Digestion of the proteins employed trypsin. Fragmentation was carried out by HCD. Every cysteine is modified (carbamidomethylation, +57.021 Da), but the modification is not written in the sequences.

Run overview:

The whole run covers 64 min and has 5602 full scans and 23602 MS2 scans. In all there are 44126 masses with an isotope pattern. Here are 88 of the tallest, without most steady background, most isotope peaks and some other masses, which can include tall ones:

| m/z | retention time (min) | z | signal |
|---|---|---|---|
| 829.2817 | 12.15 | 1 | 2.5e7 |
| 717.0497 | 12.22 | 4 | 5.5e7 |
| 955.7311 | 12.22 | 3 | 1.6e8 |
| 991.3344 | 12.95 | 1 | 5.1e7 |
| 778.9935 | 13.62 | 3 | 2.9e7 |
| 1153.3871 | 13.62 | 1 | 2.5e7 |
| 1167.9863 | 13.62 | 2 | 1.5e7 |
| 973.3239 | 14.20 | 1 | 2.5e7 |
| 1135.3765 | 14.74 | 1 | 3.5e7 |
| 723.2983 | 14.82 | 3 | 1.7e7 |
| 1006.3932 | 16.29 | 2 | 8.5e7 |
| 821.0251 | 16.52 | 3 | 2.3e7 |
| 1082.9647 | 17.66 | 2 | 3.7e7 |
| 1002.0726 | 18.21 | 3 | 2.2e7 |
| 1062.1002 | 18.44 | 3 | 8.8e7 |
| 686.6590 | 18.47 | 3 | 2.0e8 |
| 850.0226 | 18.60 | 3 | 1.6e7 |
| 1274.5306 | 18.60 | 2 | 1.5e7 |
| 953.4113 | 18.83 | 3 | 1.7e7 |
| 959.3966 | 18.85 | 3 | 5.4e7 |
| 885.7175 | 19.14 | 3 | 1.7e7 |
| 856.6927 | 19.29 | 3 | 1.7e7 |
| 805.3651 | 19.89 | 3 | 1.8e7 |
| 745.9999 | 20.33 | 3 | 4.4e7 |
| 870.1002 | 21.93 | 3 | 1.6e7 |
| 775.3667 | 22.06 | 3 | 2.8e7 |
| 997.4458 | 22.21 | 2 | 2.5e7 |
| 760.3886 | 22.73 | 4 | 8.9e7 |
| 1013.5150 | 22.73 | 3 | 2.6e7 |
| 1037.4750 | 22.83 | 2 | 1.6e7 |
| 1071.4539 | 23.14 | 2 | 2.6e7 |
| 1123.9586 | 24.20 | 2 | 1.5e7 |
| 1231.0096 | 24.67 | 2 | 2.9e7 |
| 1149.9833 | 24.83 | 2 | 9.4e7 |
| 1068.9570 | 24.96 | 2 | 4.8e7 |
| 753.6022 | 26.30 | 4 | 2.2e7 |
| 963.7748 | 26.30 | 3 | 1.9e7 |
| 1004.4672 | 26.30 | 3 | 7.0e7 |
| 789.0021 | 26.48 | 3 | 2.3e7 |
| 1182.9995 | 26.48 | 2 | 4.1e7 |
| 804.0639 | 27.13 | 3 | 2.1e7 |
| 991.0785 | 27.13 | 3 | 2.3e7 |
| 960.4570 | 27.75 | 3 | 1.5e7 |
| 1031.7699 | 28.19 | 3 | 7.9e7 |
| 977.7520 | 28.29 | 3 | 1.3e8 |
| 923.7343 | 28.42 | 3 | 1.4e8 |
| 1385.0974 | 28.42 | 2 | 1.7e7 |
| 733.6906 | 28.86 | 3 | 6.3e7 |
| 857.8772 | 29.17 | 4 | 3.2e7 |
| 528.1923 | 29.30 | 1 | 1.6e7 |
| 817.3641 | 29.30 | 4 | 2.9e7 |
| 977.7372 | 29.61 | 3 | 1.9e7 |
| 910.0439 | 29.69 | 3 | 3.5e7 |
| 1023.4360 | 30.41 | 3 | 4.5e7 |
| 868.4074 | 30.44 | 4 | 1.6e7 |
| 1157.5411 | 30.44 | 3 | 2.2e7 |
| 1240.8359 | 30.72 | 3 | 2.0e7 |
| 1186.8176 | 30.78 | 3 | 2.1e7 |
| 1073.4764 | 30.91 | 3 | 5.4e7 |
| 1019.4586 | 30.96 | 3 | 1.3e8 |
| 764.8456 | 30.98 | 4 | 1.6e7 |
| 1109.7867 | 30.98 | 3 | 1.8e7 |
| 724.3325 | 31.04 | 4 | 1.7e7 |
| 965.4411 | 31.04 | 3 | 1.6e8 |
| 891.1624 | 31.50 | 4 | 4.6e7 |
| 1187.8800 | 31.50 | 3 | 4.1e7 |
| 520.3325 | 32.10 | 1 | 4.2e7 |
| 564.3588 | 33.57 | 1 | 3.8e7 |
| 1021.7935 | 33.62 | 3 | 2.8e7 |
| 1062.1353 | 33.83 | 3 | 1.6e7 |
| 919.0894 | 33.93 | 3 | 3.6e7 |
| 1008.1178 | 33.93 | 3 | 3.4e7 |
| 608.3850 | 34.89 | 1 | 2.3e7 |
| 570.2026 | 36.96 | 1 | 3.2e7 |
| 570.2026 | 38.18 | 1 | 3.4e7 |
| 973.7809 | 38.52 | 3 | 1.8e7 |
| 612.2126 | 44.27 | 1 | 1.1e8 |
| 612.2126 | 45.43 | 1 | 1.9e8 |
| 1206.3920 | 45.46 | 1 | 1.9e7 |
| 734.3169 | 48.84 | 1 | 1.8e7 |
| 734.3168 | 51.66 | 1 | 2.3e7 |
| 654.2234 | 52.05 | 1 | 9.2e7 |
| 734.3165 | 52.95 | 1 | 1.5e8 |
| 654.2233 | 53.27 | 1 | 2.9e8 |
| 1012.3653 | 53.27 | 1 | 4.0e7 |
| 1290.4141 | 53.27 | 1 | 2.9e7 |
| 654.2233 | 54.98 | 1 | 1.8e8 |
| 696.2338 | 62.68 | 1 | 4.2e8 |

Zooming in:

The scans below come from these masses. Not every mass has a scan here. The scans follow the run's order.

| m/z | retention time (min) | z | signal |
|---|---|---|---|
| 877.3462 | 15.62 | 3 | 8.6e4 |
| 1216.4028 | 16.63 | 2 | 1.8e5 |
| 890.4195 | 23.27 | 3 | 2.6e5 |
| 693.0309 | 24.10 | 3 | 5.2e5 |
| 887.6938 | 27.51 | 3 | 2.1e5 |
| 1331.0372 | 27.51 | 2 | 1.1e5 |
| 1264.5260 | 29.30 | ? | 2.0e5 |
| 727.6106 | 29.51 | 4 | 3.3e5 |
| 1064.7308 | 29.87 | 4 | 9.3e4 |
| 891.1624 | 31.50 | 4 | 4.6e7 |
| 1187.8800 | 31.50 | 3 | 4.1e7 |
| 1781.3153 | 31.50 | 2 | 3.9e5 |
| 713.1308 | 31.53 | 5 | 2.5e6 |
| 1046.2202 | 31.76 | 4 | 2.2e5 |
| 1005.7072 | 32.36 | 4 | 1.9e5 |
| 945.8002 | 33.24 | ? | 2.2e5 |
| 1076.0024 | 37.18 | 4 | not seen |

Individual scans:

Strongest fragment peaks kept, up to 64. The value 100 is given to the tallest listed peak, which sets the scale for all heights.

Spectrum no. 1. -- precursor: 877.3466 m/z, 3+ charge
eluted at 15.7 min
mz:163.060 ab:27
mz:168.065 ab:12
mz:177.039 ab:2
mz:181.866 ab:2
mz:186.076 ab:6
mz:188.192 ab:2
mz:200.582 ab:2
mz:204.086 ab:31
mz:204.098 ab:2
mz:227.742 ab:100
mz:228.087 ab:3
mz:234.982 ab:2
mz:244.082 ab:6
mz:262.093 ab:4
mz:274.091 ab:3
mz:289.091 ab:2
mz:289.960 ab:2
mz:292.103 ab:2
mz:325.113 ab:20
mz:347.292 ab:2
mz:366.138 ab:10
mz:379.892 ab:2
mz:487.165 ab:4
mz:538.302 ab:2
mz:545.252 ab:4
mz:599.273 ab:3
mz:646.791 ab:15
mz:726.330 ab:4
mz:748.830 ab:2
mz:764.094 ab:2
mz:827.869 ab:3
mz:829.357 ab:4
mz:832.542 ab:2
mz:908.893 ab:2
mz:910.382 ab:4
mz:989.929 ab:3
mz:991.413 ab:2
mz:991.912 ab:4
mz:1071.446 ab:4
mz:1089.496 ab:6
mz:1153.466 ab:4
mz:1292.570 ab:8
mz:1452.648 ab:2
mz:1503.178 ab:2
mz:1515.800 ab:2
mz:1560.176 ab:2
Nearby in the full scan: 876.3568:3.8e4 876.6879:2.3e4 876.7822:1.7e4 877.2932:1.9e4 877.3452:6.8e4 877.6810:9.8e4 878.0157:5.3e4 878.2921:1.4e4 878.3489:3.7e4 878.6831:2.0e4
What each peak is: 1089.496 y9+; 545.252 y9++; 289.091 b2+; 168.065 HexNAc-2H2O oxonium; 186.076 HexNAc-H2O oxonium; 204.086 HexNAc oxonium; 366.138 HexHexNAc oxonium; 1071.446 Y5++; 1452.648 Y1+
Candidate: CQEEVNQTNK carrying about 1378 Da of N-glycan of unsettled composition, taking the precursor as the M+2 isotope peak
Reliability: 90%
Close rivals: none in contention

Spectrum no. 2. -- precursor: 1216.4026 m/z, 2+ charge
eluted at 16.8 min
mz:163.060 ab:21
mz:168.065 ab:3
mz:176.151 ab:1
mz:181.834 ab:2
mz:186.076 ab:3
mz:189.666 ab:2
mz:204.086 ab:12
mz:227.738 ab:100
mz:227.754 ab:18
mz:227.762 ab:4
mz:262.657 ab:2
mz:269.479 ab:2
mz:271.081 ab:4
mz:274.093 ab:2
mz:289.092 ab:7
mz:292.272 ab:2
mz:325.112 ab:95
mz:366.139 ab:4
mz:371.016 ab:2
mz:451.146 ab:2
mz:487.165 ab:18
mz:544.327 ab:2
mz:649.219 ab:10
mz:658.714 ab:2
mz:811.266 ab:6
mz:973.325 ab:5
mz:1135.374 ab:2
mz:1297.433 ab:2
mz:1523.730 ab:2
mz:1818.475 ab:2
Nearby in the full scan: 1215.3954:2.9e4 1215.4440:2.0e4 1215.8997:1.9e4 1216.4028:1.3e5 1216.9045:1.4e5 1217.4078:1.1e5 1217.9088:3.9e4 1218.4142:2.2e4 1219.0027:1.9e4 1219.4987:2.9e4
What each peak is: -
Candidate: unassigned

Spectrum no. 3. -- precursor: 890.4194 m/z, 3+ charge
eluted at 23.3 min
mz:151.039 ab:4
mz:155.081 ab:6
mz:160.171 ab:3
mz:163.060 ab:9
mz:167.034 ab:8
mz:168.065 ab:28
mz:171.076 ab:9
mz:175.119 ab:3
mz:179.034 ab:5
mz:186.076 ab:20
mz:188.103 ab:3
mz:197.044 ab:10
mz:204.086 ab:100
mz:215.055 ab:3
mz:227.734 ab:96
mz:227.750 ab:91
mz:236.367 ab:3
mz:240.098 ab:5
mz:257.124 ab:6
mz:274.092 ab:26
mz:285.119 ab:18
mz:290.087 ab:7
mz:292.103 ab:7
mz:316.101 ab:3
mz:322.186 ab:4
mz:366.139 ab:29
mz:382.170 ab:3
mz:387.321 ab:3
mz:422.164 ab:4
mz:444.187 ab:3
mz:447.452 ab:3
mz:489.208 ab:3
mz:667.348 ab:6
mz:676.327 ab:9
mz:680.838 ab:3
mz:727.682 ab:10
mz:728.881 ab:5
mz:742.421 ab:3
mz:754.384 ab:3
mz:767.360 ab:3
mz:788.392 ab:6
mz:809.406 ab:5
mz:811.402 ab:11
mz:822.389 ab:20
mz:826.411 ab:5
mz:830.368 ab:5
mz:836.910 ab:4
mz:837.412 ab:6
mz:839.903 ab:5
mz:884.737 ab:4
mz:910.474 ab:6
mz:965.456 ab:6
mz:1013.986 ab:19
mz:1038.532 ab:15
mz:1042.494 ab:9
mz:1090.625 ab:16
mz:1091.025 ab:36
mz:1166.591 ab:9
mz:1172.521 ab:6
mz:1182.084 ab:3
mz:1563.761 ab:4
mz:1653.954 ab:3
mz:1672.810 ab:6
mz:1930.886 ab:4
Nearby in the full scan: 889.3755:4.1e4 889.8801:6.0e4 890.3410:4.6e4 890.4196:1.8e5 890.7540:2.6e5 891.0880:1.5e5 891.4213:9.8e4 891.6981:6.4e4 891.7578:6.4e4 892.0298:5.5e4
What each peak is: 175.119 y1+; 667.348 y7+; 754.384 y8+; 811.402 y9+; 910.474 y10+; 1038.532 y12+; 1166.591 y13+; 680.838 y15++; 1672.810 y19+; 836.910 y19++; 965.456 y22++; 1013.986 y23++; 1042.494 y24++; 1091.025 y25++; 822.389 y28+++; 489.208 b5+; 884.737 precursor-NH3+++; 837.412 y19++ iso1
Candidate: GFP[Oxidation]GNPGPP[Oxidation]GSP[Oxidation]GAAGHQGAVGSP[Oxidation]GPAGPR
Reliability: 30%
Close rivals: none in contention

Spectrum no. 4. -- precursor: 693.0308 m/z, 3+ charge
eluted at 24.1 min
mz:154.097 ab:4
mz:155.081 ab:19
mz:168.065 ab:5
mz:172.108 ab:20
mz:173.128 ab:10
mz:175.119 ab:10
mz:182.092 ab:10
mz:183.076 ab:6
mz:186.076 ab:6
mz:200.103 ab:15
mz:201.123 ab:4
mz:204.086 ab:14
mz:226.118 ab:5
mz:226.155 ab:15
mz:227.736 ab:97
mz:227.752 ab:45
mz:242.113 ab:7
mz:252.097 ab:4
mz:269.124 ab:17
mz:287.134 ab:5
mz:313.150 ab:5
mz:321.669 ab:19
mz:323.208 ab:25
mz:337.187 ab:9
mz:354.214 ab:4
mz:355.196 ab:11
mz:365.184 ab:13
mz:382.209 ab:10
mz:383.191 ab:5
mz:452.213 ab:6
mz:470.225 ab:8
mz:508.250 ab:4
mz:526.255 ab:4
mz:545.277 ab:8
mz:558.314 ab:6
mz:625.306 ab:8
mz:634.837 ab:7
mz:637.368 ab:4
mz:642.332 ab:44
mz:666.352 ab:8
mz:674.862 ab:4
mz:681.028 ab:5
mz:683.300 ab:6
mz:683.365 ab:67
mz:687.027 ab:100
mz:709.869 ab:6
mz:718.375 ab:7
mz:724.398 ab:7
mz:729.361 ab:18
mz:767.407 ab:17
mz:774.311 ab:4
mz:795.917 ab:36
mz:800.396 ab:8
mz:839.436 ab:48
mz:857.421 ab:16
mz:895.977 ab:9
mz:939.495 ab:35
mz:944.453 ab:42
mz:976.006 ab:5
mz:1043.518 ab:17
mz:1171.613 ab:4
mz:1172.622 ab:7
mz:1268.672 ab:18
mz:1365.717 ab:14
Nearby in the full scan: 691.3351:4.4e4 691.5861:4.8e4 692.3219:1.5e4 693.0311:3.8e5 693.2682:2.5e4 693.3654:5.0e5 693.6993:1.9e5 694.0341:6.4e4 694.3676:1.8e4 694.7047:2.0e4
What each peak is: 175.119 y1+; 545.277 y5+; 642.332 y6+; 321.669 y6++; 729.361 y7+; 365.184 y7++; 800.396 y8+; 857.421 y9+; 944.453 y10+; 1043.518 y11+; 1171.613 y12+; 1268.672 y13+; 634.837 y13++; 1365.717 y14+; 683.365 y14++; 767.407 y16++; 795.917 y17++; 839.436 y18++; 895.977 y19++; 939.495 y20++; 200.103 b2+; 287.134 b3+; 674.862 b15++; 718.375 b16++; 625.306 y6-NH3+; 182.092 b2-H2O+; 183.076 b2-NH3+; 269.124 b3-H2O+; 382.209 b4-H2O+; 383.191 b4-NH3+; 470.225 b5-NH3+; 526.255 b6-H2O+; 558.314 b12-H2O++; 666.352 b15-NH3++; 709.869 b16-NH3++; 172.108 a2+; 687.027 precursor-H2O+++; 155.081 GP internal; 173.128 SI-CO internal; 201.123 SI internal; 226.118 GPA internal; 226.155 PK internal; 242.113 SGP internal; 313.150 SGPA internal; 323.208 PPK internal; 355.196 ISGP internal
Candidate: QASISGPAPPKVSGASPGGQQR
Reliability: 99%
Close rivals: none in contention

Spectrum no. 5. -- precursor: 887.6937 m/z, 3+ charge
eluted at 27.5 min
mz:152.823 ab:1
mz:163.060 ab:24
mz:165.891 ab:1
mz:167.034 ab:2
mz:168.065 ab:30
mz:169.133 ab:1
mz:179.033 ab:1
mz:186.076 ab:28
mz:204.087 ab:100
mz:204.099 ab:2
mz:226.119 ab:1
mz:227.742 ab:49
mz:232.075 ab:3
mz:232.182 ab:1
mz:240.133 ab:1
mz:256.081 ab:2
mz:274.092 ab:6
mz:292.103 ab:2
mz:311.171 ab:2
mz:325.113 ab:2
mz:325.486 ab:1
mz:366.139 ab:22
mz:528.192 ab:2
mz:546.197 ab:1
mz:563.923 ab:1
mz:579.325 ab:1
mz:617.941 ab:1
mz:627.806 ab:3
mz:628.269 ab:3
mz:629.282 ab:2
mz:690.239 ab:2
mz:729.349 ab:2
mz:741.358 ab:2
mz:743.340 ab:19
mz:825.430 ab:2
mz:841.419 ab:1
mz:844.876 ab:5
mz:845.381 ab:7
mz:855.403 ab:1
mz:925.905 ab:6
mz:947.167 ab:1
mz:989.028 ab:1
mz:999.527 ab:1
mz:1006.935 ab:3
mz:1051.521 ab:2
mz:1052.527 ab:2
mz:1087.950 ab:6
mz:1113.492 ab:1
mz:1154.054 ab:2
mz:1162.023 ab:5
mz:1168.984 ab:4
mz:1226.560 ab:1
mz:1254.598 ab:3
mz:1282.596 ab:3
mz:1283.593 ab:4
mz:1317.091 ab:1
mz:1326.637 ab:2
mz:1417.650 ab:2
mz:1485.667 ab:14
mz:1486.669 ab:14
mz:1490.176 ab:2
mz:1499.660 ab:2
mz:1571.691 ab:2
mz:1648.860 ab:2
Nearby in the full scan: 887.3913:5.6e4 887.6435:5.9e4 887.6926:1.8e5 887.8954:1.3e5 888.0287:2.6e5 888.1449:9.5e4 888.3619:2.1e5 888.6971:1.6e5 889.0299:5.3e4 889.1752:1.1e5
What each peak is: 628.269 y5+; 741.358 y6+; 855.403 y7+; 1051.521 y9+; 232.075 b2+; 168.065 HexNAc-2H2O oxonium; 186.076 HexNAc-H2O oxonium; 204.087 HexNAc oxonium; 366.139 HexHexNAc oxonium; 528.192 Hex2HexNAc oxonium; 743.340 Y1++; 844.876 Y2++; 925.905 Y3++; 1006.935 Y4++; 1087.950 Y5++; 1282.596 Y0+; 1485.667 Y1+; 311.171 PVN internal; 845.381 Y2++ iso1; 1052.527 y9+ iso1; 1283.593 Y0+ iso1; 1486.669 Y1+ iso1
Candidate: CAPVNISCYAK carrying about 1378 Da of N-glycan of unsettled composition
Reliability: 90%
Close rivals: none in contention

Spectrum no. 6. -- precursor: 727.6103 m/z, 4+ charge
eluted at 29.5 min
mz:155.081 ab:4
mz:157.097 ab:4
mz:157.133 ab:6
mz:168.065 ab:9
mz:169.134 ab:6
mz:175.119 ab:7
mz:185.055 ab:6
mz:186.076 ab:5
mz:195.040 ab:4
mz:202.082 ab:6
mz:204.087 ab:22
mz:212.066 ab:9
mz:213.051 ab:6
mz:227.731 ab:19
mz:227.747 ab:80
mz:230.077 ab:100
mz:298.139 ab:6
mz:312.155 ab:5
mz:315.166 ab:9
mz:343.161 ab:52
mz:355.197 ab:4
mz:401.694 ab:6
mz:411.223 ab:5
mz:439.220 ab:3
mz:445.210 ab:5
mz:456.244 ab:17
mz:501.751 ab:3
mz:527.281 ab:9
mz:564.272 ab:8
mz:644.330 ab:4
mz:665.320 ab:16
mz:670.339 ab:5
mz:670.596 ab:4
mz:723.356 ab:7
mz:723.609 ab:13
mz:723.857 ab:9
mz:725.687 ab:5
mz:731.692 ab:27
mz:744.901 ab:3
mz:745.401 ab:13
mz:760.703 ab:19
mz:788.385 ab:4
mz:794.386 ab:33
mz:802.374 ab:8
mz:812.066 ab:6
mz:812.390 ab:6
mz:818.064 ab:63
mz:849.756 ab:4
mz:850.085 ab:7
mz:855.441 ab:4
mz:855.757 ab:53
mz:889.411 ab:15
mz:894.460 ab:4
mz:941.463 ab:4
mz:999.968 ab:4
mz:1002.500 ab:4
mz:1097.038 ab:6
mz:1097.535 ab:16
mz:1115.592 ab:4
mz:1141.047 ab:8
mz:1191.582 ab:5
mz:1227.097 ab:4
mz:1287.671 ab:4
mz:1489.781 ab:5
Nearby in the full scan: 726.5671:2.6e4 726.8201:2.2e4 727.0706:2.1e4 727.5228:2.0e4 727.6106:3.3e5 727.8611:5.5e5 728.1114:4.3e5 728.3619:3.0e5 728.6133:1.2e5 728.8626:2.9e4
What each peak is: 175.119 y1+; 564.272 y5+; 665.320 y6+; 802.374 y7+; 401.694 y7++; 889.411 y8+; 445.210 y8++; 1002.500 y9+; 501.751 y9++; 1115.592 y10+; 1287.671 y12+; 644.330 y12++; 941.463 y17++; 1097.038 y20++; 731.692 y20+++; 760.703 y21+++; 794.386 y22+++; 818.064 y23+++; 855.757 y24+++; 670.339 y25++++; 230.077 b2+; 343.161 b3+; 456.244 b4+; 527.281 b5+; 212.066 b2-H2O+; 213.051 b2-NH3+; 439.220 b4-NH3+; 894.460 b9-NH3+; 202.082 a2+; 315.166 a3+; 723.356 precursor-NH3++++; 312.155 PVD internal; 670.596 y25++++ iso1; 723.609 precursor-NH3++++ iso1; 723.857 precursor-NH3++++ iso2
Candidate: DNIIATSPVDSNHQQATLLSHTSSSQR
Reliability: 99%
Close rivals: none in contention

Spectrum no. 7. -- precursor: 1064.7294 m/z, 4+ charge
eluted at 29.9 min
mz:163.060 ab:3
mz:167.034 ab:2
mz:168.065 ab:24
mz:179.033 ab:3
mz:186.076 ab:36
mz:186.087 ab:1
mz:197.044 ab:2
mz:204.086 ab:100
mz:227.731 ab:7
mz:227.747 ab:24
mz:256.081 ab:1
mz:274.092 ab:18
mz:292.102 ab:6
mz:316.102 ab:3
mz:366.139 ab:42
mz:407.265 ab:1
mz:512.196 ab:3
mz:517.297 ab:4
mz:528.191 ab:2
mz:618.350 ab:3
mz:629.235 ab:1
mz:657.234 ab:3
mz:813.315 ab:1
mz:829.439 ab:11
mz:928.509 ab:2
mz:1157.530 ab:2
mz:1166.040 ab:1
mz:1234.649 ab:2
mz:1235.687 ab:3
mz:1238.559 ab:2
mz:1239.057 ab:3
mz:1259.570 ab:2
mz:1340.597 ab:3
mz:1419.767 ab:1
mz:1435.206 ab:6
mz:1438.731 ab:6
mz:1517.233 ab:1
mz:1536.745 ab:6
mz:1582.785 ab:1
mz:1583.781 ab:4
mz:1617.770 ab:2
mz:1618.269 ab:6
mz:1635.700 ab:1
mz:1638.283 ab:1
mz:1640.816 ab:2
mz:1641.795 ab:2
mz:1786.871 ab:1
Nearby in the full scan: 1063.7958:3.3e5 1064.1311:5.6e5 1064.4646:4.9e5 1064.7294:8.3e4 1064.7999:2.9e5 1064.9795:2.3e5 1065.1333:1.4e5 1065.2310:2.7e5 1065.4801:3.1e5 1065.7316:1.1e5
What each peak is: -
Candidate: not identified

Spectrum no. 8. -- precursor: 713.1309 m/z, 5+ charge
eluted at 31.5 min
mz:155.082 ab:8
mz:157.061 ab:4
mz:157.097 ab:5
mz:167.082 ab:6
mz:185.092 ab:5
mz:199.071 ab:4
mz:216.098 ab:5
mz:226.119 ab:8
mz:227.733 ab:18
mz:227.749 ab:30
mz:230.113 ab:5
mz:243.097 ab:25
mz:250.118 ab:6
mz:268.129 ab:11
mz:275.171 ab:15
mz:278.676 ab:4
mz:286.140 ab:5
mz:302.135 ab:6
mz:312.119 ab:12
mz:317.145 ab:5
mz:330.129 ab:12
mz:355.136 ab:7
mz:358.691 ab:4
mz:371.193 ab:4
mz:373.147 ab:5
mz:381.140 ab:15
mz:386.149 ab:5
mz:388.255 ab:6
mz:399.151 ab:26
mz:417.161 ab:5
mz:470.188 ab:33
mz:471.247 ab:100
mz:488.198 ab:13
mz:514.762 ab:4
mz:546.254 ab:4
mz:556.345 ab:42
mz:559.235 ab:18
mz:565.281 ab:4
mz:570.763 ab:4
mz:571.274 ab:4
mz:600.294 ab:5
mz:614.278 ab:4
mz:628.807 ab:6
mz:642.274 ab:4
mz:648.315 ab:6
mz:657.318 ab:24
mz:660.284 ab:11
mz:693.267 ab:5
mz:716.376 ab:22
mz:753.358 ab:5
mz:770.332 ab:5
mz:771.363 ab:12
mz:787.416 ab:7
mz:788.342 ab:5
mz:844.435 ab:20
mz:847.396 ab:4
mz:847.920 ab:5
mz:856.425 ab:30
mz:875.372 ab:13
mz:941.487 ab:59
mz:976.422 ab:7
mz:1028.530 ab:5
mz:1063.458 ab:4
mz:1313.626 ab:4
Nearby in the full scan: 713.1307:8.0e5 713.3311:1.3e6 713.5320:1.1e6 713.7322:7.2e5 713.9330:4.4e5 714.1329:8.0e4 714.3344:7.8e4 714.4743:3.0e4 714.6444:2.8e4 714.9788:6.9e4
What each peak is: 275.171 y3+; 388.255 y4+; 556.345 y6+; 278.676 y6++; 716.376 y7+; 358.691 y7++; 787.416 y8+; 844.435 y9+; 941.487 y10+; 471.247 y10++; 514.762 y11++; 600.294 y14++; 628.807 y15++; 1313.626 y16+; 657.318 y16++; 856.425 y20++; 243.097 b2+; 330.129 b3+; 417.161 b4+; 488.198 b5+; 559.235 b6+; 660.284 b7+; 788.342 b8+; 875.372 b9+; 648.315 y16-H2O++; 312.119 b3-H2O+; 399.151 b4-H2O+; 470.188 b5-H2O+; 642.274 b7-H2O+; 770.332 b8-H2O+; 302.135 a3+; 155.082 PG internal; 157.097 SP-CO internal; 167.082 SP-H2O internal; 185.092 SP internal; 216.098 QS internal; 226.119 PGA internal; 230.113 TQ internal; 268.129 PST-H2O internal; 286.140 PST internal; 317.145 TQS internal; 371.193 SPSV internal; 386.149 PGAC internal
Candidate: [Acetyl]-AESSAATQSPSVSSSSSGAEPSTLGGGGGSPGACPALGAK
Reliability: 99%
Close rivals: none in contention

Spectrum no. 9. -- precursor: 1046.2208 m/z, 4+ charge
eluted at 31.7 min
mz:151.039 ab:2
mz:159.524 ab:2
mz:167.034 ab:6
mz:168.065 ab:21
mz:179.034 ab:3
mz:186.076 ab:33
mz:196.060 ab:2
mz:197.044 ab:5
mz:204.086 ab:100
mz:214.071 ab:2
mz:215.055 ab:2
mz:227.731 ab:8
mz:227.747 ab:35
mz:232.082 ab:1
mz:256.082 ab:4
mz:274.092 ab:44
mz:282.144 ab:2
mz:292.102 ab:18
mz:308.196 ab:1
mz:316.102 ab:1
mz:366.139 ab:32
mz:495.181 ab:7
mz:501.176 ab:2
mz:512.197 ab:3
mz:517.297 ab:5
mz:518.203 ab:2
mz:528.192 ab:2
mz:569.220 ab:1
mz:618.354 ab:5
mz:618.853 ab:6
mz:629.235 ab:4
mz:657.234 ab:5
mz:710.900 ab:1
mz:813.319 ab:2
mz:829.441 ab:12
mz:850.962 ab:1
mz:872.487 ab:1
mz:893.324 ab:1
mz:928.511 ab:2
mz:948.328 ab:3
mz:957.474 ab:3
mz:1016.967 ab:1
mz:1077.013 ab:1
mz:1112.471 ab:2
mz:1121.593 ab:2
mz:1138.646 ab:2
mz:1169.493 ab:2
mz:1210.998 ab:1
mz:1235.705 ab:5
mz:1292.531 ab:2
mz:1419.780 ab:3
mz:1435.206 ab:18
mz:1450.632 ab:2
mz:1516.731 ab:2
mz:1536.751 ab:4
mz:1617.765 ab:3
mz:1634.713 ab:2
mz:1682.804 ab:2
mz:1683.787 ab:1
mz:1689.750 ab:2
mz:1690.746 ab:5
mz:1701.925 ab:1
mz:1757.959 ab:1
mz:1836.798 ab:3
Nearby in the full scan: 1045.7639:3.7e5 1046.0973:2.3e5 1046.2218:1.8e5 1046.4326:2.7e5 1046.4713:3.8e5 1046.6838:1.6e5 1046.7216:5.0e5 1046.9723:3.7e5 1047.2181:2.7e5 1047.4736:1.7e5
What each peak is: 517.297 y5+; 829.441 y8+; 928.511 y9+; 1138.646 y11+; 1235.705 y12+; 618.354 y12++; 1419.780 y14+; 850.962 y17++; 1757.959 y18+; 501.176 b4+; 629.235 b5+; 813.319 b7+; 1112.471 b10+; 1169.493 b11+; 1450.632 b14+; 1634.713 b16+; 168.065 HexNAc-2H2O oxonium; 186.076 HexNAc-H2O oxonium; 204.086 HexNAc oxonium; 274.092 NeuAc-H2O oxonium; 292.102 NeuAc oxonium; 366.139 HexHexNAc oxonium; 528.192 Hex2HexNAc oxonium; 657.234 HexHexNAcNeuAc oxonium; 1435.206 Y0++; 1536.751 Y1++; 282.144 PSP internal; 308.196 PPL internal; 618.853 y12++ iso1
Candidate: CPQDQPSPTTGPPSPSPPLVPTNPSVSK plus O-linked sugar of composition HexNAc2Hex2NeuAc2 (+1312.455 Da), site not determined
Reliability: 90%
Close rivals: none in contention

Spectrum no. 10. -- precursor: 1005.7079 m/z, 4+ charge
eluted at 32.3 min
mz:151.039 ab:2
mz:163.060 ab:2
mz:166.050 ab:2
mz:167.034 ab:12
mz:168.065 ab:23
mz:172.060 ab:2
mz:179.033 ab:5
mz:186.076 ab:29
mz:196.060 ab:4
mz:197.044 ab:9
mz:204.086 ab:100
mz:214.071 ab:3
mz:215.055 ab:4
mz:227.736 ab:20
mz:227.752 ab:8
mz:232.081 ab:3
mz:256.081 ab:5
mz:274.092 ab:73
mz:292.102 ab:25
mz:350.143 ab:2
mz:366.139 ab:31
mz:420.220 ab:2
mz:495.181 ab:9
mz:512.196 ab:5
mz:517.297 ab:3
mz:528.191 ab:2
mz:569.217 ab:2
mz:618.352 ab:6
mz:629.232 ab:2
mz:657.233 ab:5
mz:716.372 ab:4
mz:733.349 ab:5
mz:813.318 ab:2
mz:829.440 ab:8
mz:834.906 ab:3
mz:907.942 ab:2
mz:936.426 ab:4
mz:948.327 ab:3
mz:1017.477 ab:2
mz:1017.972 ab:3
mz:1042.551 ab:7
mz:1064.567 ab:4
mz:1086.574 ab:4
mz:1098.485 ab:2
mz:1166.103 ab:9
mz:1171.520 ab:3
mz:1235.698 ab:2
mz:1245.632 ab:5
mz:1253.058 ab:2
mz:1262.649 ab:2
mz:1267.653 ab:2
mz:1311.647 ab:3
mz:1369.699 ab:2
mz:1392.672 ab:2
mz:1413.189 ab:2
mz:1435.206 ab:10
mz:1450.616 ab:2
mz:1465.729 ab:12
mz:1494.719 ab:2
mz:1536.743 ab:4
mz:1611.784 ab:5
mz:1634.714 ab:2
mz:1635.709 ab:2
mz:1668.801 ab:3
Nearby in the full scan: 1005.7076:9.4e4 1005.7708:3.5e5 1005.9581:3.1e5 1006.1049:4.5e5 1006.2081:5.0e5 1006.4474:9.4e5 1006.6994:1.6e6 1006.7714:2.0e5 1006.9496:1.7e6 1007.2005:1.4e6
What each peak is: -
Candidate: no peptide assigned

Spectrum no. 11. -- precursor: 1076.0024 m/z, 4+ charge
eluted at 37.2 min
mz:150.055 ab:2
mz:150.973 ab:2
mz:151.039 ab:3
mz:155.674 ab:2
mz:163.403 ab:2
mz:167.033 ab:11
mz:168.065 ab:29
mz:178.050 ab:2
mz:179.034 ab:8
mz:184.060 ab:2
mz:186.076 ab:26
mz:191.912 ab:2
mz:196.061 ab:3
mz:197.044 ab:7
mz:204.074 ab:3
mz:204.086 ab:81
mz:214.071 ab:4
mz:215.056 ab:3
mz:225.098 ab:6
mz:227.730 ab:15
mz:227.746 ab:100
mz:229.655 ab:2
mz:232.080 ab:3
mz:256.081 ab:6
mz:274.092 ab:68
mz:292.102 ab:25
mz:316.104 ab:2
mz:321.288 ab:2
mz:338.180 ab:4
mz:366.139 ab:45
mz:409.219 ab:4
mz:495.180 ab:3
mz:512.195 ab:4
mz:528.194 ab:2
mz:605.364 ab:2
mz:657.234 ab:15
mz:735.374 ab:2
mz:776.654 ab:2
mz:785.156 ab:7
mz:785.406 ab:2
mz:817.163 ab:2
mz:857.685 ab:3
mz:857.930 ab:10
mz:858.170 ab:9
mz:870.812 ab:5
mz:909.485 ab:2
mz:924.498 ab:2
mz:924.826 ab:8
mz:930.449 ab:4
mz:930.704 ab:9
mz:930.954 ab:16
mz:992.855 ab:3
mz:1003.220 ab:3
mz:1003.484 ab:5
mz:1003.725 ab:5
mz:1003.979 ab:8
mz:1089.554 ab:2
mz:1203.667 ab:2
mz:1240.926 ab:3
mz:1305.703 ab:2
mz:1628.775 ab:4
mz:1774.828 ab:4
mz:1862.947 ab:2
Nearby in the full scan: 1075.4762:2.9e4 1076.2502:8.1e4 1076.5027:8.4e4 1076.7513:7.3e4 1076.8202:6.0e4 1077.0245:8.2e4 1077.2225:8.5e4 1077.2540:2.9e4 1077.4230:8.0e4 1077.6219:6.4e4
What each peak is: -
Candidate: unknown

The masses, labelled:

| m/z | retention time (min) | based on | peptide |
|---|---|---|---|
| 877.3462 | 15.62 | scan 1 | CQEEVNQTNK carrying about 1378 Da of N-glycan of unsettled composition, taking the precursor as the M+2 isotope peak |
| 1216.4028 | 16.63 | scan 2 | unassigned |
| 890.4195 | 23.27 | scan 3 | GFP[Oxidation]GNPGPP[Oxidation]GSP[Oxidation]GAAGHQGAVGSP[Oxidation]GPAGPR (only a guess) |
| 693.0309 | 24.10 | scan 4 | QASISGPAPPKVSGASPGGQQR |
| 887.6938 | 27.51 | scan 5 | CAPVNISCYAK, glycosylated (about 1378 Da of glycan, composition uncertain) |
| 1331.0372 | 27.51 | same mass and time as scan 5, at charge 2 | CAPVNISCYAK plus an N-glycan near 1378 Da; its composition is open |
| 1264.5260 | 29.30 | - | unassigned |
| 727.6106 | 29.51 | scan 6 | DNIIATSPVDSNHQQATLLSHTSSSQR |
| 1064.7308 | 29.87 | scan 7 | unassigned |
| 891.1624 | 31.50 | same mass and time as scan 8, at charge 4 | [Acetyl]-AESSAATQSPSVSSSSSGAEPSTLGGGGGSPGACPALGAK |
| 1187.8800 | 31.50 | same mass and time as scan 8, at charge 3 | [Acetyl]-AESSAATQSPSVSSSSSGAEPSTLGGGGGSPGACPALGAK |
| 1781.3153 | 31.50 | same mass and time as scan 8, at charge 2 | [Acetyl]-AESSAATQSPSVSSSSSGAEPSTLGGGGGSPGACPALGAK |
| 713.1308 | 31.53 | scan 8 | [Acetyl]-AESSAATQSPSVSSSSSGAEPSTLGGGGGSPGACPALGAK |
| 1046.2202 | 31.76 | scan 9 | CPQDQPSPTTGPPSPSPPLVPTNPSVSK with O-linked sugar of composition HexNAc2Hex2NeuAc2 (+1312.455 Da); the site is not settled |
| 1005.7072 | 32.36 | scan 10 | unassigned |
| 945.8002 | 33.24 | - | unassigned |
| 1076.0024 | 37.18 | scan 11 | unassigned |